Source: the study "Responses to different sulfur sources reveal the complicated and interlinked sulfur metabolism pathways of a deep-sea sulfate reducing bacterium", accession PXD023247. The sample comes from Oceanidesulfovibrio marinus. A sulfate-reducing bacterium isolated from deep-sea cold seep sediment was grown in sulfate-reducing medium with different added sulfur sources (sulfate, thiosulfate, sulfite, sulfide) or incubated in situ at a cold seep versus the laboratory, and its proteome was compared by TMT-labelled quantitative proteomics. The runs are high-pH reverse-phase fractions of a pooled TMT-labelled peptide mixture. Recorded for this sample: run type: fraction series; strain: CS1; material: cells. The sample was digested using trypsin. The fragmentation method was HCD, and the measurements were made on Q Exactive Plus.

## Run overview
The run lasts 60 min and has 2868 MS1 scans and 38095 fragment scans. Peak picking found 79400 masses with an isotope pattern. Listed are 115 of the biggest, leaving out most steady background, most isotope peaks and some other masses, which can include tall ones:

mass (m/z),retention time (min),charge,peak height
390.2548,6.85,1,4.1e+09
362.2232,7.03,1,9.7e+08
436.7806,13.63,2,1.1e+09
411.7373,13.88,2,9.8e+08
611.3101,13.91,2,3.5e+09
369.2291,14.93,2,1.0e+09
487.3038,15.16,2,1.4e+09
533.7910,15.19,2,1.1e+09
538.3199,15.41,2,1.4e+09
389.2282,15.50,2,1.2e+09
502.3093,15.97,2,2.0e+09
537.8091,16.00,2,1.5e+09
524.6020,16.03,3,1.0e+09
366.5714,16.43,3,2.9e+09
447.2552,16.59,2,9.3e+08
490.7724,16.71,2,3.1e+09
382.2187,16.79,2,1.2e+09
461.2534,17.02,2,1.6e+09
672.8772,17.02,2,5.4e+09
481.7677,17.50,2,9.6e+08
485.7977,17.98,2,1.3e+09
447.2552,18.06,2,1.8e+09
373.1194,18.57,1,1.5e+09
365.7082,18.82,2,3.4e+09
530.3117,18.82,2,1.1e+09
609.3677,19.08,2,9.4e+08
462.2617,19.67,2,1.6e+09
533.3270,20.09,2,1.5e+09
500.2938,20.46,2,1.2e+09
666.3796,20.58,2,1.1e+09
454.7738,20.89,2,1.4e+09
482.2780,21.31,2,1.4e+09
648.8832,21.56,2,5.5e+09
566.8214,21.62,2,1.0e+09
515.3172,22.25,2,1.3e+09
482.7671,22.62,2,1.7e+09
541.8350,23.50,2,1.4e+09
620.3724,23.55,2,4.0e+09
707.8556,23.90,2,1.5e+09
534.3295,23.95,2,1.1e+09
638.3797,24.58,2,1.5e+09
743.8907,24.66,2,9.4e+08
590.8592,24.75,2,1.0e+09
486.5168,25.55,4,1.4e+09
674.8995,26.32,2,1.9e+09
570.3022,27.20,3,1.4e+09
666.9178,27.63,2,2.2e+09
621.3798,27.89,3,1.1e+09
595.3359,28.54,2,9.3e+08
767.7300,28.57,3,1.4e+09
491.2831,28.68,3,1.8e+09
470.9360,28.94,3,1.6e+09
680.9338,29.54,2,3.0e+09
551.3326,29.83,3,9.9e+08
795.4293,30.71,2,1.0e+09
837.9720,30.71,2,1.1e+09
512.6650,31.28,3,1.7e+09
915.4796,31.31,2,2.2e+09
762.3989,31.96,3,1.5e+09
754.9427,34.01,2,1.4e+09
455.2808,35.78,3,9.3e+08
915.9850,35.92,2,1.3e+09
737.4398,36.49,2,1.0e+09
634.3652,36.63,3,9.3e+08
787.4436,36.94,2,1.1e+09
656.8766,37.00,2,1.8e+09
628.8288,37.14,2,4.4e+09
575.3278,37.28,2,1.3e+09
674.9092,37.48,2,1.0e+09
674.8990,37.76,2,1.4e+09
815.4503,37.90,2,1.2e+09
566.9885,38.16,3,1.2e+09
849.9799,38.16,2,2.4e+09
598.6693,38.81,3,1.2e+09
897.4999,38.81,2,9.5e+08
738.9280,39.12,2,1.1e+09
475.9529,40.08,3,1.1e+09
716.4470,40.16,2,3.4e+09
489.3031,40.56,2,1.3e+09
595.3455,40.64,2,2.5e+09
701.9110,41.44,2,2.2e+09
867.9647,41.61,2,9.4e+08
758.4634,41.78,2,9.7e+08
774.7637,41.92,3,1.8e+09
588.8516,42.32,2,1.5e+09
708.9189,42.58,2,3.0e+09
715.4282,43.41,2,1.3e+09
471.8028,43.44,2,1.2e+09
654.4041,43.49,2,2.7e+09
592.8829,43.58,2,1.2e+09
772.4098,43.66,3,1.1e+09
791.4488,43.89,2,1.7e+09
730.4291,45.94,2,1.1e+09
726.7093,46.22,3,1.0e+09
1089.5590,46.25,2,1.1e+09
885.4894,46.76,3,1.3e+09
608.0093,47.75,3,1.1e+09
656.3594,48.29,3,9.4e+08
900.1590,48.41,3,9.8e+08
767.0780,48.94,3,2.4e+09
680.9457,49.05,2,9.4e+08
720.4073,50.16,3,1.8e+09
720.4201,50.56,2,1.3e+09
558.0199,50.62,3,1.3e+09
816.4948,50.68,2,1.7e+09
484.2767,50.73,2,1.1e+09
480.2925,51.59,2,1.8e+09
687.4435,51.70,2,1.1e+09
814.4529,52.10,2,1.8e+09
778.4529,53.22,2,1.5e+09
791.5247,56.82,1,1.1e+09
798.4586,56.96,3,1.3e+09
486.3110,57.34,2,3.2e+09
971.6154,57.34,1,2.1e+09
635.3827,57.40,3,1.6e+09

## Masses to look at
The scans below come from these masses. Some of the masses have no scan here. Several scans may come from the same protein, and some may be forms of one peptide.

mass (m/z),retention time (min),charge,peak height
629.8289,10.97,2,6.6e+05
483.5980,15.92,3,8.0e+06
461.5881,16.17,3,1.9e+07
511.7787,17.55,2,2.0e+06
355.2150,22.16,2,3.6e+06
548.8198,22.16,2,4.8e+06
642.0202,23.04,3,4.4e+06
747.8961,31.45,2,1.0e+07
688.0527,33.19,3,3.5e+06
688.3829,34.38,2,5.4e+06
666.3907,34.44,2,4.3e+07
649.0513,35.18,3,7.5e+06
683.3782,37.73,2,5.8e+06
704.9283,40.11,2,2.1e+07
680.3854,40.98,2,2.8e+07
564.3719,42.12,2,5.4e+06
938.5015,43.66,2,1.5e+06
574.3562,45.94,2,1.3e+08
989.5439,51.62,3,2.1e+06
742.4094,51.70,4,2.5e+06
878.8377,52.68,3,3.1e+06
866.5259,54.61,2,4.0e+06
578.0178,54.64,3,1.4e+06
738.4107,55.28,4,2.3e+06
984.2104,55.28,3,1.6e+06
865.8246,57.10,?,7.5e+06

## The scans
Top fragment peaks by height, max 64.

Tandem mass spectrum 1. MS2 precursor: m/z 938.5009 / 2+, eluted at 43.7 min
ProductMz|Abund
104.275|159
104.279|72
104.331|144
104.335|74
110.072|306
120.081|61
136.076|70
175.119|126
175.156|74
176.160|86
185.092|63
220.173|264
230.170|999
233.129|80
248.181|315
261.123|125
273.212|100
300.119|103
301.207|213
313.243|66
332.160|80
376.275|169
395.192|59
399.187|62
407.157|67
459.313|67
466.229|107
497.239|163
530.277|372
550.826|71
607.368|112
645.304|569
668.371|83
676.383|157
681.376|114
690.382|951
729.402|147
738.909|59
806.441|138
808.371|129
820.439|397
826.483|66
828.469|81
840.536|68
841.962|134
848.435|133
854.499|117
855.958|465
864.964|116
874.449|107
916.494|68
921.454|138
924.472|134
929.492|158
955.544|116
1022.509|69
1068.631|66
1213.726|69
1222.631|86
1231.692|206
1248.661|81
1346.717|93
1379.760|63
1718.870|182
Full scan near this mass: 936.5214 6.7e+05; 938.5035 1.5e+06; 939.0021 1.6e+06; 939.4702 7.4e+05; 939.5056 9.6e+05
Proposed peptide: [TMT6plex]-AGGDDYLTK[TMT6plex]PYAF, probability 99%
From: DNA-binding response regulator (DQK91_11650, A0A6P1ZIN5)
Interpreted peaks:
230.17,cleaved tag
690.38,b9(2+)
645.30,b5
855.96,b12(2+)
820.44,b11(2+)
530.28,b4
301.21,b1
1231.69,y8
497.24,y4
929.49,parent-H2O(2+)
921.45,b7
808.37,b6
261.12,internal PY
854.50,y5
955.54,y6
681.38,b9-H2O(2+)
273.21,a1
1346.72,y9
233.13,internal PY-CO
332.16,internal PYA
136.08,immonium Y
459.31,internal TK[TMT6plex]
1068.63,y7
1379.76,b9
120.08,immonium F
738.91,b10(2+)

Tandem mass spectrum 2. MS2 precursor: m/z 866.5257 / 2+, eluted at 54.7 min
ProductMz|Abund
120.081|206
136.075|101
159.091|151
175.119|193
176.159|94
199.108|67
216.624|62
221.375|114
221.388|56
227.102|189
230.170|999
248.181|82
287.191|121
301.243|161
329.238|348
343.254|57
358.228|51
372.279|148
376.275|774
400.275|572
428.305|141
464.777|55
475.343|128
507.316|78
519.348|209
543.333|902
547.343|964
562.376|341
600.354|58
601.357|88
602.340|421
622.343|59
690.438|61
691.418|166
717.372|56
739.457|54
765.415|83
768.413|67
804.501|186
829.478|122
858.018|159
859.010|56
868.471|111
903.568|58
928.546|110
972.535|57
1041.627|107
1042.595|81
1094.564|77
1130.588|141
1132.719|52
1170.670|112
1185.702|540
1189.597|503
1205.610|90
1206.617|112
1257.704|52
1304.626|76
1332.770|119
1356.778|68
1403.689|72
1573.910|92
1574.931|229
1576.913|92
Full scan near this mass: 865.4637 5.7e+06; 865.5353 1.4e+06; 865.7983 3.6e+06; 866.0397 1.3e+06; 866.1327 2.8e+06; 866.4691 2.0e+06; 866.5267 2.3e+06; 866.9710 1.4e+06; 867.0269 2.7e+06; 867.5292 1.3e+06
Proposed peptide: [TMT6plex]-GLFPANVLESVK[TMT6plex], probability 99%
From: 3-keto-L-gulonate transporter (DQK91_00145, A0A6P1ZNC0)
Interpreted peaks:
230.17,cleaved tag
547.34,b3
376.28,y1
400.28,b2
1185.70,y9
562.38,y3
519.35,a3
120.08,immonium F
804.50,y5
691.42,y4
858.02,parent-NH3(2+)
372.28,a2
475.34,y2
829.48,b6
287.19,b1
1332.77,y10
1170.67,b9
928.55,b7
1041.63,b8
1356.78,b11
903.57,y6
1257.70,b10

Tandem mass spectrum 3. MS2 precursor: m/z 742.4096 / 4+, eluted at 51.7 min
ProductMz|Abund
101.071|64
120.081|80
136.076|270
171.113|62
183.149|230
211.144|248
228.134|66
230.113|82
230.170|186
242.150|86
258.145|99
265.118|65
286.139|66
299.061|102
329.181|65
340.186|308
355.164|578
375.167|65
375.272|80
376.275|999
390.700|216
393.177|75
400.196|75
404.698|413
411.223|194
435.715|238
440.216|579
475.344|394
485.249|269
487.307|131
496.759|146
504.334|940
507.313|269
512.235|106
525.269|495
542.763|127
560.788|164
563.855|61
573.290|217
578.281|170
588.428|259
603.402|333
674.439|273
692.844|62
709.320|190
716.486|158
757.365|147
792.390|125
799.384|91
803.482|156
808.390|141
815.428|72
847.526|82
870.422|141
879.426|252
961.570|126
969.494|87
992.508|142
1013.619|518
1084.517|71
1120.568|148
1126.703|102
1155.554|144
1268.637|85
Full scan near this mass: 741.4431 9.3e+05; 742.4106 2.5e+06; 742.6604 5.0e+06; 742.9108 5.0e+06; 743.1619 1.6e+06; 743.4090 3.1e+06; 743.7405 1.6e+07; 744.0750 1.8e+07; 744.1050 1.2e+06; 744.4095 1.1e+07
Proposed peptide: [TMT6plex]-M[Oxidation]ANM[Oxidation]VALGAYTQATGVLPLEAVQK[TMT6plex], probability 99%
From: 2-oxoacid:ferredoxin oxidoreductase subunit gamma (DQK91_04195, A0A6P1ZJW5)
Interpreted peaks:
376.28,y1
504.33,y2
1013.62,y7
603.40,y3
340.19,internal PLE
674.44,y4
136.08,immonium Y
507.31,y7(2+)
879.43,b6
411.22,internal PLEA
709.32,b4
230.17,cleaved tag
803.48,y5
1120.57,b9
992.51,b7
808.39,b5
487.31,y2-NH3
1126.70,y8
258.15,internal TGV
242.15,internal ALG
230.11,internal ATG
393.18,internal YTQ
815.43,b6-CH4SO
329.18,internal ATGV
375.17,internal YTQ-H2O
101.07,immonium Q
563.86,y8(2+)

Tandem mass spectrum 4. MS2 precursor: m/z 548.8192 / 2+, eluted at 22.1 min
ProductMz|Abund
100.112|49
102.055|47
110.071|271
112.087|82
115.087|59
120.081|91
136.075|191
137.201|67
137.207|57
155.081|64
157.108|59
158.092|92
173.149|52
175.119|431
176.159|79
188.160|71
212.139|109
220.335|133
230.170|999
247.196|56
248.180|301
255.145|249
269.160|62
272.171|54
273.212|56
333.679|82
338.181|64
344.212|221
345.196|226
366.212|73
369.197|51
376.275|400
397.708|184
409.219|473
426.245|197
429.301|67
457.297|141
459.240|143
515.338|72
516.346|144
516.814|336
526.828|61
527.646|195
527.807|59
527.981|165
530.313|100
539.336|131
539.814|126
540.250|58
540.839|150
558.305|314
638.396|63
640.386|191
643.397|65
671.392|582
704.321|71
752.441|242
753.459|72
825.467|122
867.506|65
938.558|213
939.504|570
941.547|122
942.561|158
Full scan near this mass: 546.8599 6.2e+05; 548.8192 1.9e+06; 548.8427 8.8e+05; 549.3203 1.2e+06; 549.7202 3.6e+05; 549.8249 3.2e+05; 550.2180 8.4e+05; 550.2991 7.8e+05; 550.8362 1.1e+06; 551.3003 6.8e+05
Proposed peptide: [TMT6plex]-DNVLPGPR, probability 99%
From: Phosphoenolpyruvate synthase (E8L03_12115, A0ABX6NG78)
Interpreted peaks:
230.17,cleaved tag
671.39,b4
409.22,y4-NH3
175.12,y1
558.31,b3
255.15,y2-NH3
752.44,y7
345.20,b1
426.25,y4
459.24,b2
539.81,parent-H2O(2+)
825.47,b6
530.31,a3
158.09,y1-NH3
112.09,immonium R-NH3
643.40,a4
638.40,y6
157.11,y1-H2O
272.17,y2

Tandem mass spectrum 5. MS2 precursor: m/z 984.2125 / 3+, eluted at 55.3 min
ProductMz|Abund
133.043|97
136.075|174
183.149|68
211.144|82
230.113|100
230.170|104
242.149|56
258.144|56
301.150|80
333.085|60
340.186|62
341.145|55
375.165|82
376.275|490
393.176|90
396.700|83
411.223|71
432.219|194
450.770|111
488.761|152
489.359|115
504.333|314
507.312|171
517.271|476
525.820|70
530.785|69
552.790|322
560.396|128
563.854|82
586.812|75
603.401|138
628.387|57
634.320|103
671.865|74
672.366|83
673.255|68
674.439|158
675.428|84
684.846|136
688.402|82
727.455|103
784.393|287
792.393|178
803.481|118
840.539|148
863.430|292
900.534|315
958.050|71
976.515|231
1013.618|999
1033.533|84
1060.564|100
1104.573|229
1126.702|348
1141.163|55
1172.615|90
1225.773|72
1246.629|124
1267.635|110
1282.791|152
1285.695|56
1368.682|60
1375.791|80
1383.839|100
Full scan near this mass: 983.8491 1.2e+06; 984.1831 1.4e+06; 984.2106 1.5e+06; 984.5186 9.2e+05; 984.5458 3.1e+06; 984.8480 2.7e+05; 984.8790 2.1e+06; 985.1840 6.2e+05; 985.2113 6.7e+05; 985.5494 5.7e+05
Against scan 3, the neutral mass is about 15.99 Da lighter. Recurring here: scan 3's y2, y3, y4, y5, y7, y7(2+), y8 and y8(2+). Shifted by that mass: that scan's b5 to 792.39, b6 to 863.43, b7 to 976.52, b9 to 1104.57.
Proposed peptide: [TMT6plex]-M[Oxidation]ANMVALGAYTQATGVLPLEAVQK[TMT6plex], probability 75%; else [TMT6plex]-MANM[Oxidation]VALGAYTQATGVLPLEAVQK[TMT6plex], probability 25%
The peaks do not settle the modification site.
From: 2-oxoacid:ferredoxin oxidoreductase subunit gamma (DQK91_04195, A0A6P1ZJW5)
Interpreted peaks for the first candidate:
1013.62,y7
376.28,y1
1126.70,y8
504.33,y2
863.43,b6
976.52,b7
1104.57,b9
792.39,b5
136.08,immonium Y
507.31,y7(2+)
674.44,y4
1282.79,y10
603.40,y3
803.48,y5
1267.64,b10
230.17,cleaved tag
1383.84,y11
230.11,internal TQ
393.18,internal YTQ
1033.53,b8
375.17,internal YTQ-H2O
211.14,internal LP
563.85,y8(2+)
301.15,internal TQA
1225.77,y9
411.22,internal PLEA
183.15,internal LP-CO
340.19,internal PLE
1368.68,b11
242.15,internal ALG
258.14,internal TGV

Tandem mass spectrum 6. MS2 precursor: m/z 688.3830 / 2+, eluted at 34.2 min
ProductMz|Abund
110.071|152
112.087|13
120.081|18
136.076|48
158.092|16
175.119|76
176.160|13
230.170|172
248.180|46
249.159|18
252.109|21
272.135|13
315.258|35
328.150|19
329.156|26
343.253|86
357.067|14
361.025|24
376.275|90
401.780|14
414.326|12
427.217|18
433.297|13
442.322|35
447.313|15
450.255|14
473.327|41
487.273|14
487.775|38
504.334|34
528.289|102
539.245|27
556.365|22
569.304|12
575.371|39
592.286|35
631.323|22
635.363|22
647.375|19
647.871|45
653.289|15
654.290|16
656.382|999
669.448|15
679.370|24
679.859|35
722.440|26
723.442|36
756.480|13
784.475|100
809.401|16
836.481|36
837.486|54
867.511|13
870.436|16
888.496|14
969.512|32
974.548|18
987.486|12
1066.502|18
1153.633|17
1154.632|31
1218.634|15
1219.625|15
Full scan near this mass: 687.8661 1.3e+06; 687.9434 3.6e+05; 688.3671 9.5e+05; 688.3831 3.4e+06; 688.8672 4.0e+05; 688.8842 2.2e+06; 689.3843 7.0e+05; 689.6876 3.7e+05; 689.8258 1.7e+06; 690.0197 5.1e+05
Proposed peptide: [TMT6plex]-LVNLDM[Oxidation]VGNR, probability 99%
From: Lactate utilization protein (E8L03_04905, A0ABX6NFD5)
Interpreted peaks:
656.38,parent-CH4SO(2+)
230.17,cleaved tag
528.29,y5-CH4SO
784.48,b5
343.25,b1
175.12,y1
442.32,b2
315.26,a1
592.29,y5
969.51,y9-CH4SO
329.16,y3-NH3
679.37,parent-H2O(2+)
556.37,b3
870.44,y8-CH4SO
158.09,y1-NH3
669.45,b4
112.09,immonium R-NH3
756.48,a5
272.14,y2-NH3
867.51,b6-CH4SO
414.33,a2

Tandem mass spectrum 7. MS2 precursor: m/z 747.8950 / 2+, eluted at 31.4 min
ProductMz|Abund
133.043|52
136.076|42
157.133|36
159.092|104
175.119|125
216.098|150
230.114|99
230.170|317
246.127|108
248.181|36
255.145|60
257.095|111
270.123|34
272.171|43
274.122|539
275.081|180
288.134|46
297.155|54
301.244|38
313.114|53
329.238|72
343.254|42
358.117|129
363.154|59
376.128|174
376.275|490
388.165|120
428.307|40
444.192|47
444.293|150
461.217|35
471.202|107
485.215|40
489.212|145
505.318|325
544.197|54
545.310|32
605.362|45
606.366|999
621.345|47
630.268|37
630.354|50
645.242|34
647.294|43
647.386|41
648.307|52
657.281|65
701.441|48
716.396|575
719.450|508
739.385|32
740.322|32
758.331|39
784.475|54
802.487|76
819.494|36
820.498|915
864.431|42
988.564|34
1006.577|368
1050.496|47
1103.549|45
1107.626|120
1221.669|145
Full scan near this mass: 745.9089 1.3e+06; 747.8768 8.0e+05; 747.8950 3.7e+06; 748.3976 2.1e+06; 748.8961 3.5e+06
Proposed peptide: IC[Carbamidomethyl]NTWTITEK[TMT6plex], probability 99%
From: Lactate utilization protein (E8L03_04905, A0ABX6NFD5)
Interpreted peaks:
606.37,y3
820.50,y5
274.12,b2
719.45,y4
376.28,y1
1006.58,y6
505.32,y2
230.17,cleaved tag
275.08,internal C[Carbamidomethyl]N
376.13,internal C[Carbamidomethyl]NT
216.10,internal NT
1221.67,y8
489.21,b4
358.12,internal C[Carbamidomethyl]NT-H2O
1107.63,y7
388.17,b3
246.13,a2
471.20,b4-H2O
159.09,immonium W
802.49,y5-H2O
657.28,b5-H2O
133.04,immonium C(cam)
701.44,y4-H2O
288.13,internal TW
758.33,b6-H2O
461.22,a4
988.56,y6-H2O
270.12,internal TW-H2O
739.39,parent-NH3(2+)
545.31,y7-H2O(2+)

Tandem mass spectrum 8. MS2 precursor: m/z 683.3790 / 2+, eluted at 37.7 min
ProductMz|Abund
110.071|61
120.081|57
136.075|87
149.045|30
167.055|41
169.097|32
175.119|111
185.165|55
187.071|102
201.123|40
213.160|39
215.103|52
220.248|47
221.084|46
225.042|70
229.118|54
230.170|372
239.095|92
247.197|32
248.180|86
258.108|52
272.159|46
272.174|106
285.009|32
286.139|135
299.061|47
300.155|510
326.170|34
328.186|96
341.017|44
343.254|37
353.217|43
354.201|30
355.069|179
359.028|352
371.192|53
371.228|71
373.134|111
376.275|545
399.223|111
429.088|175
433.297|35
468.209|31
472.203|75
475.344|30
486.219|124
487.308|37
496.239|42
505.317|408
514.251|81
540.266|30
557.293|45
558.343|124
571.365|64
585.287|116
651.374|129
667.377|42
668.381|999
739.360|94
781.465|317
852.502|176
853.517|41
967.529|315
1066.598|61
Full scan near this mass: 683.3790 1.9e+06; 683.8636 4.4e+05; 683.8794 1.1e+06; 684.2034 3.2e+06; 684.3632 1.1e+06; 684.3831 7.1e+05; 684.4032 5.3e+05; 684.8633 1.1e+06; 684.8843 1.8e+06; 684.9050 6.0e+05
Proposed peptide: ADIVDAIYEK[TMT6plex], probability 99%
From: Integration host factor subunit alpha (DQK91_03770, A0A6P1ZKF7)
Interpreted peaks:
668.38,y3
376.28,y1
300.16,b3
505.32,y2
230.17,cleaved tag
781.47,y4
967.53,y6
852.50,y5
286.14,internal VDA
585.29,b6
399.22,b4
187.07,b2
328.19,internal DIV
136.08,immonium Y
514.25,b5
371.23,a4
1066.60,y7
185.17,internal IV-CO
229.12,internal DI
215.10,internal VD
272.16,a3
557.29,a6
496.24,b5-H2O
201.12,internal DI-CO
213.16,internal IV
487.31,y2-H2O

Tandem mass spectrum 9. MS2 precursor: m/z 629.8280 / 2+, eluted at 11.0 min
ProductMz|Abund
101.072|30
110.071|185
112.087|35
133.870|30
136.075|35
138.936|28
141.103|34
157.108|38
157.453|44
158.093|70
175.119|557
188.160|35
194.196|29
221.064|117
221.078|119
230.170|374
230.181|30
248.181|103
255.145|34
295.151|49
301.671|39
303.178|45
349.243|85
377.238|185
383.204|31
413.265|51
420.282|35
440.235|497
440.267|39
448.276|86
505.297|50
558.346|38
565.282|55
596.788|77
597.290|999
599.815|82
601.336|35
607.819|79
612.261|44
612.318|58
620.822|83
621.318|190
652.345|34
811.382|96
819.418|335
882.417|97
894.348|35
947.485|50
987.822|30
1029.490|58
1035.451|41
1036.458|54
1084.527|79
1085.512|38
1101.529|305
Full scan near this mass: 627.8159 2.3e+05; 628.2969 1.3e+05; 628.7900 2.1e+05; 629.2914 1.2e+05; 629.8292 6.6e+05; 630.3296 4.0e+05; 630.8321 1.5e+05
Proposed peptide: [TMT6plex]-FAGGAADQHR, probability 75%
From: Phosphoenolpyruvate synthase (E8L03_12115, A0ABX6NG78), if the peptide is right
Interpreted peaks:
175.12,y1
440.24,y3
230.17,cleaved tag
819.42,b7
621.32,parent-NH3(2+)
110.07,immonium H
377.24,b1
882.42,y9
811.38,y8
448.28,b2
349.24,a1
620.82,parent-H2O(2+)
1084.53,b9
158.09,y1-NH3
505.30,b3
947.49,b8
295.15,y2-NH3
157.11,y1-H2O
112.09,immonium R-NH3
420.28,a2
101.07,immonium Q

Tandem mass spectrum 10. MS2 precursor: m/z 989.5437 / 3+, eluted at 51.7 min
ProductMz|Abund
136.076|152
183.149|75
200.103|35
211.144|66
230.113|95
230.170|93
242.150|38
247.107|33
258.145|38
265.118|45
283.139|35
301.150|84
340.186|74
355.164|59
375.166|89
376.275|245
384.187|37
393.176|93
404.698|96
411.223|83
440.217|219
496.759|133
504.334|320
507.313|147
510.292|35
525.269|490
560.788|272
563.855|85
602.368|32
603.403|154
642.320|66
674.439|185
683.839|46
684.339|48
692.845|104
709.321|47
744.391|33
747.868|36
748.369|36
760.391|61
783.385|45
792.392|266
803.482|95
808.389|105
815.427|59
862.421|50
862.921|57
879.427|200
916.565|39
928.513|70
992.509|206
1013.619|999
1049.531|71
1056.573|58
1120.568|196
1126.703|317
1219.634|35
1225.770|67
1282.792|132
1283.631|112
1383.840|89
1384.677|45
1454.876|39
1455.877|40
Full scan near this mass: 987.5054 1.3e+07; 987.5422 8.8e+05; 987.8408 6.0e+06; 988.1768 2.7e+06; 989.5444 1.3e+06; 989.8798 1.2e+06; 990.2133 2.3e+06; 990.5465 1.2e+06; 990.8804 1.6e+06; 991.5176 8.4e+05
The same neutral mass as scan 3, in a different charge state and at about the same time. Shared peaks include scan 3's y2, y3, y4, y5, y7, y7(2+), y8 and y8(2+).
Proposed peptide: [TMT6plex]-M[Oxidation]ANM[Oxidation]VALGAYTQATGVLPLEAVQK[TMT6plex], probability 99%
From: 2-oxoacid:ferredoxin oxidoreductase subunit gamma (DQK91_04195, A0A6P1ZJW5)
Interpreted peaks:
1013.62,y7
504.33,y2
1126.70,y8
376.28,y1
992.51,b7
879.43,b6
1120.57,b9
674.44,y4
603.40,y3
136.08,immonium Y
507.31,y7(2+)
1282.79,y10
1283.63,b10
808.39,b5
230.11,internal TQ
803.48,y5
230.17,cleaved tag
393.18,internal YTQ
375.17,internal YTQ-H2O
1383.84,y11
563.86,y8(2+)
301.15,internal TQA
411.22,internal PLEA
183.15,internal LP-CO
340.19,internal PLE
1049.53,b8
928.51,b7-CH4SO
1225.77,y9
211.14,internal LP
815.43,b6-CH4SO
1056.57,b9-CH4SO
709.32,b4
265.12,internal YT
1384.68,b11
1455.88,y12 M+1
1454.88,y12
916.57,y6
258.15,internal TGV
242.15,internal ALG
283.14,internal TQA-H2O
510.29,internal PLEAV
1219.63,b10-CH4SO
200.10,internal QA
247.11,internal YT-H2O
744.39,b5-CH4SO

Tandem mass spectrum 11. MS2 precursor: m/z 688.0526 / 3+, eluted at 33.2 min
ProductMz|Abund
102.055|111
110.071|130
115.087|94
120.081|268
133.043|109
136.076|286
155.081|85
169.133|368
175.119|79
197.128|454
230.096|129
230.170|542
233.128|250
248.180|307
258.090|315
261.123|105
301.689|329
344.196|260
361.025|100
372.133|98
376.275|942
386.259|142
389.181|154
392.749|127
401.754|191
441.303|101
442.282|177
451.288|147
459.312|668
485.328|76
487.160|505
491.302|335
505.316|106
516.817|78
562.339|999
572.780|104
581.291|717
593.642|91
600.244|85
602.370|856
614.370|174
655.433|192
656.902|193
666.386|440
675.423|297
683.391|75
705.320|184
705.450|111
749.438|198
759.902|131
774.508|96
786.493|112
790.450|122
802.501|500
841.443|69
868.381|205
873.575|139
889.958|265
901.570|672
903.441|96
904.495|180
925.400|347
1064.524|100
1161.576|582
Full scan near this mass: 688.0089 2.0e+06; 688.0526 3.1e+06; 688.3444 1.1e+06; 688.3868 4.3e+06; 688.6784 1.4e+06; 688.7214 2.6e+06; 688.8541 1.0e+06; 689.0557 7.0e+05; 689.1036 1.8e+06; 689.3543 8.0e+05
Proposed peptide: TK[TMT6plex]PVFVPC[Carbamidomethyl]NDIADK[TMT6plex], probability 99%
From: 2-oxoacid:ferredoxin oxidoreductase subunit gamma (DQK91_04195, A0A6P1ZJW5)
Interpreted peaks:
562.34,y3
376.28,y1
581.29,y8(2+)
901.57,b6
459.31,b2
1161.58,y8
230.17,cleaved tag
487.16,internal PC[Carbamidomethyl]ND
802.50,b5
197.13,internal PV
169.13,internal PV-CO
491.30,y2
258.09,internal PC[Carbamidomethyl]
675.42,y4
120.08,immonium F
344.20,internal PVF
655.43,b4
401.75,b5(2+)
904.50,y6
442.28,b2-NH3
451.29,b6(2+)
873.58,a6
230.10,internal PC[Carbamidomethyl]-CO
392.75,b5-H2O(2+)
790.45,y5
133.04,immonium C(cam)
572.78,y8-NH3(2+)
441.30,b2-H2O
1064.52,y7
372.13,internal PC[Carbamidomethyl]N
774.51,a5
600.24,internal PC[Carbamidomethyl]NDI

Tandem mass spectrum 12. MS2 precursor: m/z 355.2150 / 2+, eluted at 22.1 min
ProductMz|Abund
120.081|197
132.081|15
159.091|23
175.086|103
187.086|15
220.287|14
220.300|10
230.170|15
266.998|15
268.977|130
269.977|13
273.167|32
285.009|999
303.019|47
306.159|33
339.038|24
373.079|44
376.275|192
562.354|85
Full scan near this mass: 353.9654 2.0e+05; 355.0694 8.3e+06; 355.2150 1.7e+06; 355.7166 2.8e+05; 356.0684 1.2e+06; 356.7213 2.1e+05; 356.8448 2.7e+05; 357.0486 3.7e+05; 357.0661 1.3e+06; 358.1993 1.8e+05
Proposed peptide: none found

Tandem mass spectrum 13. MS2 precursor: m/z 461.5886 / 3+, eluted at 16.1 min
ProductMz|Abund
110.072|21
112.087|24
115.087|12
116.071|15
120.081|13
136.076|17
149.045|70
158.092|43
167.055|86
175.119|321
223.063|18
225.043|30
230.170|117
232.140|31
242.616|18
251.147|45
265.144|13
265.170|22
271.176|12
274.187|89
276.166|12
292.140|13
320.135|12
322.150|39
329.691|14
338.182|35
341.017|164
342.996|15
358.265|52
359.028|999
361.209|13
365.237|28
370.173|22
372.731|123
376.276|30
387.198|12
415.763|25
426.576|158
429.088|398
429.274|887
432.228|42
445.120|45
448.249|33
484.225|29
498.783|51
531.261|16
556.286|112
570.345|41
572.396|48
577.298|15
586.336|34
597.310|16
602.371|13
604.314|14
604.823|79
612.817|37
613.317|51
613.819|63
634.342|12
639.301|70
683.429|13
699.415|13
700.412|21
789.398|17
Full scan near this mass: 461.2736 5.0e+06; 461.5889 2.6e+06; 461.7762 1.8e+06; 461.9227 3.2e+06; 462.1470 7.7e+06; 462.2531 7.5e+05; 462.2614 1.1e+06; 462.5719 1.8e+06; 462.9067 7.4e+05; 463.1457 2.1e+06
Proposed peptide: [TMT6plex]-MYDK[TMT6plex]PDR, probability 90%
From: Uncharacterized protein (E8L03_15010, A0ABX6NKK2)
Interpreted peaks:
175.12,y1
372.73,y4(2+)
230.17,cleaved tag
604.82,b6(2+)
639.30,b3
498.78,b4(2+)
158.09,y1-NH3
112.09,immonium R-NH3
370.17,y3-NH3
136.08,immonium Y
361.21,b1
387.20,y3

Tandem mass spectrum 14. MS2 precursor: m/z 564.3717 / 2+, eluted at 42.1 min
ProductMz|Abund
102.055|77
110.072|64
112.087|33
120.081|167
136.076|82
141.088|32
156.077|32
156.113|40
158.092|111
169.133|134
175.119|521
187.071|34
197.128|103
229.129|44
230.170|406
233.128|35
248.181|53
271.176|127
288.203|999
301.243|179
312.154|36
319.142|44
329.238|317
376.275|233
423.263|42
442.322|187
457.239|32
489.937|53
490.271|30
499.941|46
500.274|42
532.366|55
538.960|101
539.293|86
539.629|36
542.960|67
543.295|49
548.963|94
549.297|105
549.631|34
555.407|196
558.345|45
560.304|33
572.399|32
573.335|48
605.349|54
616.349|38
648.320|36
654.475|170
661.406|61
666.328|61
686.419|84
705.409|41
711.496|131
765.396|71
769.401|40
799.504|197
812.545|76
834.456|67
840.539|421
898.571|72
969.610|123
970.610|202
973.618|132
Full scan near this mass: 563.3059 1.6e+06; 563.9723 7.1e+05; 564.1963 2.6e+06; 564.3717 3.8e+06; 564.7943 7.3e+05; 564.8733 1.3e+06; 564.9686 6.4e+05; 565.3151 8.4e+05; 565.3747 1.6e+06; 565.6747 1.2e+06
Proposed peptide: [TMT6plex]-VILVGEIR, probability 99%
From: PilT/PilU family type 4a pilus ATPase (DQK91_14980, A0A6P1ZDQ2)
Interpreted peaks:
288.20,y2
175.12,y1
840.54,b6
230.17,cleaved tag
329.24,b1
799.50,y7
555.41,b3
442.32,b2
301.24,a1
654.48,b4
711.50,b5
271.18,y2-NH3
158.09,y1-NH3
686.42,y6
102.06,immonium E
812.55,a6
573.34,y5
187.07,internal GE
112.09,immonium R-NH3
457.24,y4-NH3

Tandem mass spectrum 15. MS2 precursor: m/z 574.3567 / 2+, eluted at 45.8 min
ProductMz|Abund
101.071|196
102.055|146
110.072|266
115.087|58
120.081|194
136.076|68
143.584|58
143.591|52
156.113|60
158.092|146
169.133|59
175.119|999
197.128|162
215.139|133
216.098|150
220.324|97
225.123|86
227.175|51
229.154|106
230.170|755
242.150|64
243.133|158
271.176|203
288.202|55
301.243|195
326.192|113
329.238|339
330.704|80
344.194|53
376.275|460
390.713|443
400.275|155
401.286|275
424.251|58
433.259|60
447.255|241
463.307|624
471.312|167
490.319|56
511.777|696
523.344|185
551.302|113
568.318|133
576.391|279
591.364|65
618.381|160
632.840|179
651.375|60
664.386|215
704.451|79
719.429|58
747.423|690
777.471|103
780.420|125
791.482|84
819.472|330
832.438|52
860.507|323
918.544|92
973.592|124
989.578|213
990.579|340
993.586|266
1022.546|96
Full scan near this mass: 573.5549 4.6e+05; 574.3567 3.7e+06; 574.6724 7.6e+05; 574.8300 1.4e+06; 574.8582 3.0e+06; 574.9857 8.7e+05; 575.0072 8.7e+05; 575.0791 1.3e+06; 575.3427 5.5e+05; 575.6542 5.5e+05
Proposed peptide: [TMT6plex]-VAAFEILR, probability 99%
From: PilT/PilU family type 4a pilus ATPase (DQK91_14980, A0A6P1ZDQ2)
Interpreted peaks:
175.12,y1
230.17,cleaved tag
747.42,b5
329.24,b1
819.47,y7
860.51,b6
401.29,y3
271.18,y2-NH3
301.24,a1
120.08,immonium F
471.31,b3
618.38,b4
400.28,b2
158.09,y1-NH3
102.06,immonium E
973.59,b7
719.43,a5
288.20,y2

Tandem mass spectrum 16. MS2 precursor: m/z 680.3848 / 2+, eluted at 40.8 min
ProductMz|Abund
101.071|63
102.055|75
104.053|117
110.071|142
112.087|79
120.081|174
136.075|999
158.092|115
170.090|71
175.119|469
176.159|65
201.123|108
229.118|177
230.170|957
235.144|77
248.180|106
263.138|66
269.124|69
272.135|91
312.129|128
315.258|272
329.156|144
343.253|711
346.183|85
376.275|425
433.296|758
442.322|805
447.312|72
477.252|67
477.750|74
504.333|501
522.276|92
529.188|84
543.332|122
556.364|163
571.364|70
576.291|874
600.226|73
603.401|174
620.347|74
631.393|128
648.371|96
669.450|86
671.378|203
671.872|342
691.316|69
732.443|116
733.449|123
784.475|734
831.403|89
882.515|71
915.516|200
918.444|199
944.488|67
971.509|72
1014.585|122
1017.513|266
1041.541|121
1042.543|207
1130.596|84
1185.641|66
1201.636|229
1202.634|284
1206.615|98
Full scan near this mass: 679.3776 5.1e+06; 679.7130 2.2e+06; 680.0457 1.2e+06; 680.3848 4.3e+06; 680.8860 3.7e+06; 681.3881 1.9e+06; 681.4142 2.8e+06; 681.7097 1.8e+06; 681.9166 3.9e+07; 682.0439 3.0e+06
Against scan 6, the neutral mass is about 16.00 Da lighter. The peaks in common include that scan's b1, b2, b3, b4, b5 and y1. Moved by the same mass: scan 6's y5 to 576.29.
Proposed peptide: [TMT6plex]-LVNLDMVGNR, probability 99%
From: Lactate utilization protein (E8L03_04905, A0ABX6NFD5)
Interpreted peaks:
230.17,cleaved tag
576.29,y5
442.32,b2
784.48,b5
343.25,b1
175.12,y1
671.87,parent-NH3(2+)
315.26,a1
1017.51,y9
671.38,parent-H2O(2+)
915.52,b6
918.44,y8
229.12,internal LD
556.36,b3
329.16,y3-NH3
1014.59,b7
104.05,immonium M
158.09,y1-NH3
201.12,internal LD-CO
272.14,y2-NH3
669.45,b4
346.18,y3
112.09,immonium R-NH3
691.32,y6
1185.64,b9

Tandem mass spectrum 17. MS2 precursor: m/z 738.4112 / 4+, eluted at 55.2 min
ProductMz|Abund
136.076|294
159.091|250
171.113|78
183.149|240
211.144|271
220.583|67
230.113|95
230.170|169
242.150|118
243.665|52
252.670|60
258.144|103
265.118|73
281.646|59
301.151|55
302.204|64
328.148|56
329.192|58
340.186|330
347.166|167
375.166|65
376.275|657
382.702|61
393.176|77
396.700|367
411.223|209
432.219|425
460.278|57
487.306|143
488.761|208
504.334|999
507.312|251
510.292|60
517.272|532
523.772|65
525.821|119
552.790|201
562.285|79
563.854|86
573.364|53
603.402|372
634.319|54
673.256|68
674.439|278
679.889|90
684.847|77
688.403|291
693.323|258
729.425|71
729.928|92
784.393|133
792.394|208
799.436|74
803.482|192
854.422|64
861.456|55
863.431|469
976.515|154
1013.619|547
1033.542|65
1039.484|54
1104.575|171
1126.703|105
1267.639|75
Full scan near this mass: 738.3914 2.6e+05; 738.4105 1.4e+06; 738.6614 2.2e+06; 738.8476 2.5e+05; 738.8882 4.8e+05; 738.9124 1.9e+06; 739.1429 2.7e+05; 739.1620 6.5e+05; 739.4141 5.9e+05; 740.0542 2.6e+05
Against scan 10, the neutral mass is about 15.99 Da lighter. The peaks in common include that scan's y2, y3, y4, y5, y7, y7(2+), y8 and y8(2+). Shifted by that mass: scan 10's b4 to 693.32, b5 to 792.39, b6 to 863.43, b7 to 976.52, b8 to 1033.54.
Proposed peptide: [TMT6plex]-M[Oxidation]ANMVALGAYTQATGVLPLEAVQK[TMT6plex], probability 98%
From: 2-oxoacid:ferredoxin oxidoreductase subunit gamma (DQK91_04195, A0A6P1ZJW5)
Interpreted peaks:
504.33,y2
376.28,y1
1013.62,y7
863.43,b6
603.40,y3
340.19,internal PLE
136.08,immonium Y
674.44,y4
211.14,internal LP
693.32,b4
507.31,y7(2+)
183.15,internal LP-CO
411.22,internal PLEA
792.39,b5
803.48,y5
1104.58,b9
230.17,cleaved tag
976.52,b7
487.31,y2-NH3
242.15,internal ALG
1126.70,y8
258.14,internal TGV
230.11,internal TQ
563.85,y8(2+)
562.29,b3
171.11,internal VA
393.18,internal YTQ
1267.64,b10
799.44,b6-CH4SO
265.12,internal YT
1033.54,b8
375.17,internal YTQ-H2O
302.20,y3(2+)
252.67,y2(2+)
510.29,internal PLEAV
301.15,internal TQA

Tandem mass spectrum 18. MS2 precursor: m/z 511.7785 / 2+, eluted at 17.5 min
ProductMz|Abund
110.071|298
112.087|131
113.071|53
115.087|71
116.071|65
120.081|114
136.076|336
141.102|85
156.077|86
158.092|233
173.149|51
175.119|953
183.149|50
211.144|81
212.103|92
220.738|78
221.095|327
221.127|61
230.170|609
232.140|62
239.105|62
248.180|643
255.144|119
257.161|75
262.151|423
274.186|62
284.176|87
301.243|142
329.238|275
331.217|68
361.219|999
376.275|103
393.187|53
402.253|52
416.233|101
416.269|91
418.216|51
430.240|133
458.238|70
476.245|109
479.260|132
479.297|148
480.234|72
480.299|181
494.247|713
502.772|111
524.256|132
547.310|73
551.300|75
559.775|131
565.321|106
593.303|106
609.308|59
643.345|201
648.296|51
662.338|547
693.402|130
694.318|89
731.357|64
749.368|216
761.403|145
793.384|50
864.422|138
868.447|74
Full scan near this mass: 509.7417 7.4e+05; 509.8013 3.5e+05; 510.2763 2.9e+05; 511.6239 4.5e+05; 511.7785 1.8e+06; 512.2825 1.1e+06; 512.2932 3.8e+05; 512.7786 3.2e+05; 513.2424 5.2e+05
Proposed peptide: [TMT6plex]-AETMVSR, probability 90%
From: Phosphoenolpyruvate synthase (E8L03_12115, A0ABX6NG78)
Interpreted peaks:
361.22,y3
175.12,y1
230.17,cleaved tag
662.34,b4
262.15,y2
158.09,y1-NH3
761.40,b5
112.09,immonium R-NH3
502.77,parent-H2O(2+)
593.30,y5
402.25,a2

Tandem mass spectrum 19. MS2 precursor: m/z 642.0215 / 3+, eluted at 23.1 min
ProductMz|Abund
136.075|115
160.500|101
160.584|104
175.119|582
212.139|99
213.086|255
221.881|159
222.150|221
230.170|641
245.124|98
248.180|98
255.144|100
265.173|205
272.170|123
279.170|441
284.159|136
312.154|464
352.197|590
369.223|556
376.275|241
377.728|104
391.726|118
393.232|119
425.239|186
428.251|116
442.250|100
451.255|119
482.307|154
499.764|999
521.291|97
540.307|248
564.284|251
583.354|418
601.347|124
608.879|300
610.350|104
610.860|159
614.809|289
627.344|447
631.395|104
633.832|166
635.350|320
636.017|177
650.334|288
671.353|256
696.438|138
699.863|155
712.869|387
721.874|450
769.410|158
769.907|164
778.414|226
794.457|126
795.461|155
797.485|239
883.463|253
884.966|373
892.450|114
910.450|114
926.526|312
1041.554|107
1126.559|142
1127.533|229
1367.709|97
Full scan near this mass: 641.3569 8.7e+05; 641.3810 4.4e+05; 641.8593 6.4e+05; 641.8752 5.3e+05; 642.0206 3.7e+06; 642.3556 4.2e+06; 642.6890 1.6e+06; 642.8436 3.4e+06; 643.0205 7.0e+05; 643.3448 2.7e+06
Proposed peptide: [TMT6plex]-GRNPQTDETITLPPR, probability 99%
From: Integration host factor subunit alpha (DQK91_03770, A0A6P1ZKF7)
Interpreted peaks:
499.76,b7(2+)
230.17,cleaved tag
352.20,y3-NH3
175.12,y1
369.22,y3
721.87,b11(2+)
279.17,b3(2+)
583.35,y5
712.87,b11-H2O(2+)
926.53,y8
614.81,b9(2+)
671.35,b10(2+)
564.28,b8(2+)
540.31,b3-NH3
797.49,y7
778.41,b12(2+)
222.15,b2(2+)
636.02,parent-H2O(3+)
769.91,b12-NH3(2+)
769.41,b12-H2O(2+)
482.31,y4
696.44,y6
272.17,y2
391.73,b5(2+)
1041.55,y9
255.14,y2-NH3
442.25,b6(2+)
1367.71,y12

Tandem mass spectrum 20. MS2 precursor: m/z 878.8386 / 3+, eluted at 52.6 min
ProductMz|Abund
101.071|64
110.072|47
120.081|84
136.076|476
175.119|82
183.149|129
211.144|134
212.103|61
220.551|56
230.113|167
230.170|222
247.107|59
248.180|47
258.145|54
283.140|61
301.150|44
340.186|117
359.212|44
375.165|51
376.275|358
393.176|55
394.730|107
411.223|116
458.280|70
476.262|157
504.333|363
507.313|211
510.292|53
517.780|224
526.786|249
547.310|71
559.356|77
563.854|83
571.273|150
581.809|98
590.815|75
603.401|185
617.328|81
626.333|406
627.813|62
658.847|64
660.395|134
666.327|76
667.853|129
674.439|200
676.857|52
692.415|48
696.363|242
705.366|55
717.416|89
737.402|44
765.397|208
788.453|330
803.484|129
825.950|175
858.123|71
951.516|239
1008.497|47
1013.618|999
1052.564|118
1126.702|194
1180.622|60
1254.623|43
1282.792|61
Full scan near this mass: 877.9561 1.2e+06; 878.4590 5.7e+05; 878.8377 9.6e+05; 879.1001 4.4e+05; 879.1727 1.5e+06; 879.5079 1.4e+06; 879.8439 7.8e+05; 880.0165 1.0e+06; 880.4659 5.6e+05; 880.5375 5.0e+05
Compared with scan 17, the neutral mass is about 316.12 Da lighter. Recurring here: that scan's y2, y3, y4, y5, y7, y7(2+), y8 and y8(2+). Moved by the same mass: scan 17's b6 to 547.31 (b3 here), b7 to 660.40 (b4 here), b8 to 717.42 (b5 here), b9 to 788.45 (b6 here), b10 to 951.52 (b7 here).
Proposed peptide: [TMT6plex]-M[Oxidation]VALGAYTQATGVLPLEAVQK[TMT6plex], probability 99%
From: 2-oxoacid:ferredoxin oxidoreductase subunit gamma (DQK91_04195, A0A6P1ZJW5)
Interpreted peaks:
1013.62,y7
136.08,immonium Y
504.33,y2
376.28,y1
788.45,b6
951.52,b7
230.17,cleaved tag
507.31,y7(2+)
674.44,y4
1126.70,y8
603.40,y3
230.11,internal TQ
660.40,b4
211.14,internal LP
183.15,internal LP-CO
803.48,y5
1052.56,b8
340.19,internal PLE
411.22,internal PLEA
717.42,b5
563.85,y8(2+)
547.31,b3
101.07,immonium Q
1282.79,y10
283.14,internal TQA-H2O
212.10,internal TQ-H2O
1180.62,b9
393.18,internal YTQ
258.15,internal TGV
510.29,internal PLEAV
375.17,internal YTQ-H2O
301.15,internal TQA

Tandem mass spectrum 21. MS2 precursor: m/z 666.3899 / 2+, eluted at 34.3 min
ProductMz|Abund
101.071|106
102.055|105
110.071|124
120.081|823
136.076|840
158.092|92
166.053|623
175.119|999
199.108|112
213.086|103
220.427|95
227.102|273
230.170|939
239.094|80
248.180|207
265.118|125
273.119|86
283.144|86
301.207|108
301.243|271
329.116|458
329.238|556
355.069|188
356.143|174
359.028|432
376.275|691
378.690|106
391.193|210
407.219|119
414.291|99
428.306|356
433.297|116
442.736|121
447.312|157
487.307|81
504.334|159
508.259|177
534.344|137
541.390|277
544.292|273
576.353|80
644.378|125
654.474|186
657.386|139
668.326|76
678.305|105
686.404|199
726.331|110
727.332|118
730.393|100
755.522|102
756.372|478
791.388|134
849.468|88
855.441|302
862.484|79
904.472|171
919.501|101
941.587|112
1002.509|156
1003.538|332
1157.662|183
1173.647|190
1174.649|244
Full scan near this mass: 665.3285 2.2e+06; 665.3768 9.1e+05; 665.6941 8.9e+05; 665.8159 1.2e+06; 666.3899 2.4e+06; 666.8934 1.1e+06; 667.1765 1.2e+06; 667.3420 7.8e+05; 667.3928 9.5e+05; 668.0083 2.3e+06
Proposed peptide: [TMT6plex]-VVILTGETDR, probability 99%
From: Histidine kinase (DQK91_03075, A0A6P1ZKP8)
Interpreted peaks:
175.12,y1
230.17,cleaved tag
329.24,b1
428.31,b2
1003.54,y9
541.39,b3
301.24,a1
391.19,y3
654.47,b4
1157.66,b9
904.47,y8
657.39,parent-H2O(2+)
791.39,y7
941.59,b7
102.06,immonium E
678.31,y6
755.52,b5
158.09,y1-NH3
273.12,y2-NH3

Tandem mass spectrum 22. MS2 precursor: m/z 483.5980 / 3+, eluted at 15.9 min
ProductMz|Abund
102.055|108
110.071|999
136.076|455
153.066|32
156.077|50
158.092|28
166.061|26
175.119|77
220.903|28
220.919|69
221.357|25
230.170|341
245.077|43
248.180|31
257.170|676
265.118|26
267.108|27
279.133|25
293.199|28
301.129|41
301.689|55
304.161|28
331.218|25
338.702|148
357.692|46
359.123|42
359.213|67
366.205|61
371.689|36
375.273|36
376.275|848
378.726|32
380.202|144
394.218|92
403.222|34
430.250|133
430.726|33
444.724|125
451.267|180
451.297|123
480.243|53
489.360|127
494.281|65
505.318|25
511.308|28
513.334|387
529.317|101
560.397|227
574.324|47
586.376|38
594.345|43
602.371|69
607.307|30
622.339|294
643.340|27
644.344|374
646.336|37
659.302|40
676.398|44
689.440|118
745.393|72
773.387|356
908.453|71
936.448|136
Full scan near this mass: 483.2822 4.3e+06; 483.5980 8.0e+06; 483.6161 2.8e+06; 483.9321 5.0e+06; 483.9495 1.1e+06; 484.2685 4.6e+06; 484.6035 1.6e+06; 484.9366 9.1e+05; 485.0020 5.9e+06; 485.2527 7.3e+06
Proposed peptide: [TMT6plex]-EAVDEYHK[TMT6plex], probability 99%
From: Histidine kinase (DQK91_03075, A0A6P1ZKP8)
Interpreted peaks:
110.07,immonium H
376.28,y1
257.17,y2(2+)
136.08,immonium Y
513.33,y2
644.34,b4
773.39,b5
230.17,cleaved tag
338.70,y3(2+)
936.45,b6
430.25,b2
102.06,immonium E
529.32,b3
394.22,y4-H2O(2+)
745.39,a5
908.45,a6
359.21,b1
676.40,y3
245.08,internal DE
301.13,internal YH
403.22,y4(2+)
511.31,b3-H2O
331.22,a1

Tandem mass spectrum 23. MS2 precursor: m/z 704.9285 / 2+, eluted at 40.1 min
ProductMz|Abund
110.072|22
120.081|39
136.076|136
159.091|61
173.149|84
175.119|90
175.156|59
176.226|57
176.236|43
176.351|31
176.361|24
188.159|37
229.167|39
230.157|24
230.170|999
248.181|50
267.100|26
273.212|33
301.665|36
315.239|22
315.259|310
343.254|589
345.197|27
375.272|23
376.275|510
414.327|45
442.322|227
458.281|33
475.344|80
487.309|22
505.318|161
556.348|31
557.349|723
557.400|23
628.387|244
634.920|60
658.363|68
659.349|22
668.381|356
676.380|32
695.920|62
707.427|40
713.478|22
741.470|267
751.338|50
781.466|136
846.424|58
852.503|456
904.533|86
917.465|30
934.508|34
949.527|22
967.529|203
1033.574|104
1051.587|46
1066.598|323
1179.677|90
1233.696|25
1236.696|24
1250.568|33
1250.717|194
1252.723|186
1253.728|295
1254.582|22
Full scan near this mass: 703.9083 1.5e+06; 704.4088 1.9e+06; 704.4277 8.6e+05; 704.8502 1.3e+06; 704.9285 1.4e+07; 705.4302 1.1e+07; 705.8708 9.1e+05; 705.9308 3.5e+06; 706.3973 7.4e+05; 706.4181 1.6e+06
Against scan 8, this peptide measures about 43.10 Da heavier. Recurring here: that scan's y1, y2, y3, y4, y5, y6 and y7. Moved by the same mass: scan 8's b3 to 343.25 (b1 here), b4 to 442.32 (b2 here), b5 to 557.35 (b3 here), b6 to 628.39 (b4 here).
Proposed peptide: [TMT6plex]-IVDAIYEK[TMT6plex], probability 99%
From: Integration host factor subunit alpha (DQK91_03770, A0A6P1ZKF7)
Interpreted peaks:
230.17,cleaved tag
557.35,b3
343.25,b1
376.28,y1
852.50,y5
668.38,y3
1066.60,y7
315.26,a1
741.47,b5
628.39,b4
442.32,b2
967.53,y6
505.32,y2
136.08,immonium Y
781.47,y4
1033.57,b7
904.53,b6
695.92,parent-H2O(2+)
414.33,a2
713.48,a5
487.31,y2-H2O
949.53,y6-H2O

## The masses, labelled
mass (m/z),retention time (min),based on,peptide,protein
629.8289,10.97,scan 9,[TMT6plex]-FAGGAADQHR (uncertain),"Phosphoenolpyruvate synthase (A0ABX6NG78), if the peptide is right"
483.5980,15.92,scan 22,[TMT6plex]-EAVDEYHK[TMT6plex],Histidine kinase (A0A6P1ZKP8)
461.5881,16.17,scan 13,[TMT6plex]-MYDK[TMT6plex]PDR,Uncharacterized protein (A0ABX6NKK2)
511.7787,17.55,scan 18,[TMT6plex]-AETMVSR,Phosphoenolpyruvate synthase (A0ABX6NG78)
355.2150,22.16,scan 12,unknown,-
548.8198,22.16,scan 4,[TMT6plex]-DNVLPGPR,Phosphoenolpyruvate synthase (A0ABX6NG78)
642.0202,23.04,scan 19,[TMT6plex]-GRNPQTDETITLPPR,Integration host factor subunit alpha (A0A6P1ZKF7)
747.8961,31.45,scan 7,IC[Carbamidomethyl]NTWTITEK[TMT6plex],Lactate utilization protein (A0ABX6NFD5)
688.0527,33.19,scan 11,TK[TMT6plex]PVFVPC[Carbamidomethyl]NDIADK[TMT6plex],2-oxoacid:ferredoxin oxidoreductase subunit gamma (A0A6P1ZJW5)
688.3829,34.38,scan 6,[TMT6plex]-LVNLDM[Oxidation]VGNR,Lactate utilization protein (A0ABX6NFD5)
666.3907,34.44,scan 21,[TMT6plex]-VVILTGETDR,Histidine kinase (A0A6P1ZKP8)
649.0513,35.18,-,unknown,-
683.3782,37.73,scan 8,ADIVDAIYEK[TMT6plex],Integration host factor subunit alpha (A0A6P1ZKF7)
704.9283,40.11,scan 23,[TMT6plex]-IVDAIYEK[TMT6plex],Integration host factor subunit alpha (A0A6P1ZKF7)
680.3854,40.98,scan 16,[TMT6plex]-LVNLDMVGNR,Lactate utilization protein (A0ABX6NFD5)
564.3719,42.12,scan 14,[TMT6plex]-VILVGEIR,PilT/PilU family type 4a pilus ATPase (A0A6P1ZDQ2)
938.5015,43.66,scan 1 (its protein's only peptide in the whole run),[TMT6plex]-AGGDDYLTK[TMT6plex]PYAF,DNA-binding response regulator (A0A6P1ZIN5) (rests on one peptide)
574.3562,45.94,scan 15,[TMT6plex]-VAAFEILR,PilT/PilU family type 4a pilus ATPase (A0A6P1ZDQ2)
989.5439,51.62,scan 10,[TMT6plex]-M[Oxidation]ANM[Oxidation]VALGAYTQATGVLPLEAVQK[TMT6plex],2-oxoacid:ferredoxin oxidoreductase subunit gamma (A0A6P1ZJW5)
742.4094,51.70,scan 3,[TMT6plex]-M[Oxidation]ANM[Oxidation]VALGAYTQATGVLPLEAVQK[TMT6plex],2-oxoacid:ferredoxin oxidoreductase subunit gamma (A0A6P1ZJW5)
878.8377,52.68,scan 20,[TMT6plex]-M[Oxidation]VALGAYTQATGVLPLEAVQK[TMT6plex],2-oxoacid:ferredoxin oxidoreductase subunit gamma (A0A6P1ZJW5)
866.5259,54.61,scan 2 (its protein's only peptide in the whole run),[TMT6plex]-GLFPANVLESVK[TMT6plex],3-keto-L-gulonate transporter (A0A6P1ZNC0) (rests on one peptide)
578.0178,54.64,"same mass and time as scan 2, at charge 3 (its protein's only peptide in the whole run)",[TMT6plex]-GLFPANVLESVK[TMT6plex],3-keto-L-gulonate transporter (A0A6P1ZNC0) (rests on one peptide)
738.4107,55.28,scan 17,[TMT6plex]-M[Oxidation]ANMVALGAYTQATGVLPLEAVQK[TMT6plex],2-oxoacid:ferredoxin oxidoreductase subunit gamma (A0A6P1ZJW5)
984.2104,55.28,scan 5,[TMT6plex]-M[Oxidation]ANMVALGAYTQATGVLPLEAVQK[TMT6plex] (site uncertain),2-oxoacid:ferredoxin oxidoreductase subunit gamma (A0A6P1ZJW5)
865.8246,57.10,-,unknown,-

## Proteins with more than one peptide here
- Scans 3, 5, 10, 11, 17 and 20: 3 peptides of 2-oxoacid:ferredoxin oxidoreductase subunit gamma (DQK91_04195, A0A6P1ZJW5). These scans cover residues 110-123 and 129-152 of its 187 residues.
- Scans 4 and 18: 2 peptides of Phosphoenolpyruvate synthase (E8L03_12115, A0ABX6NG78). These scans cover residues 124-131 and 835-841 of its 881 residues. Scan 9 may belong here too.
- Scans 6, 7 and 16: 2 peptides of Lactate utilization protein (E8L03_04905, A0ABX6NFD5). These scans cover residues 117-126 and 190-199 of its 217 residues.
- Scans 8, 19 and 23: 3 peptides of Integration host factor subunit alpha (DQK91_03770, A0A6P1ZKF7). These scans cover residues 9-18 and 65-79 of its 97 residues.
- Scans 14 and 15: 2 peptides of PilT/PilU family type 4a pilus ATPase (DQK91_14980, A0A6P1ZDQ2). These scans cover residues 210-217 and 288-295 of its 389 residues.
- Scans 21 and 22: 2 peptides of Histidine kinase (DQK91_03075, A0A6P1ZKP8). These scans cover residues 108-117 and 352-359 of its 449 residues.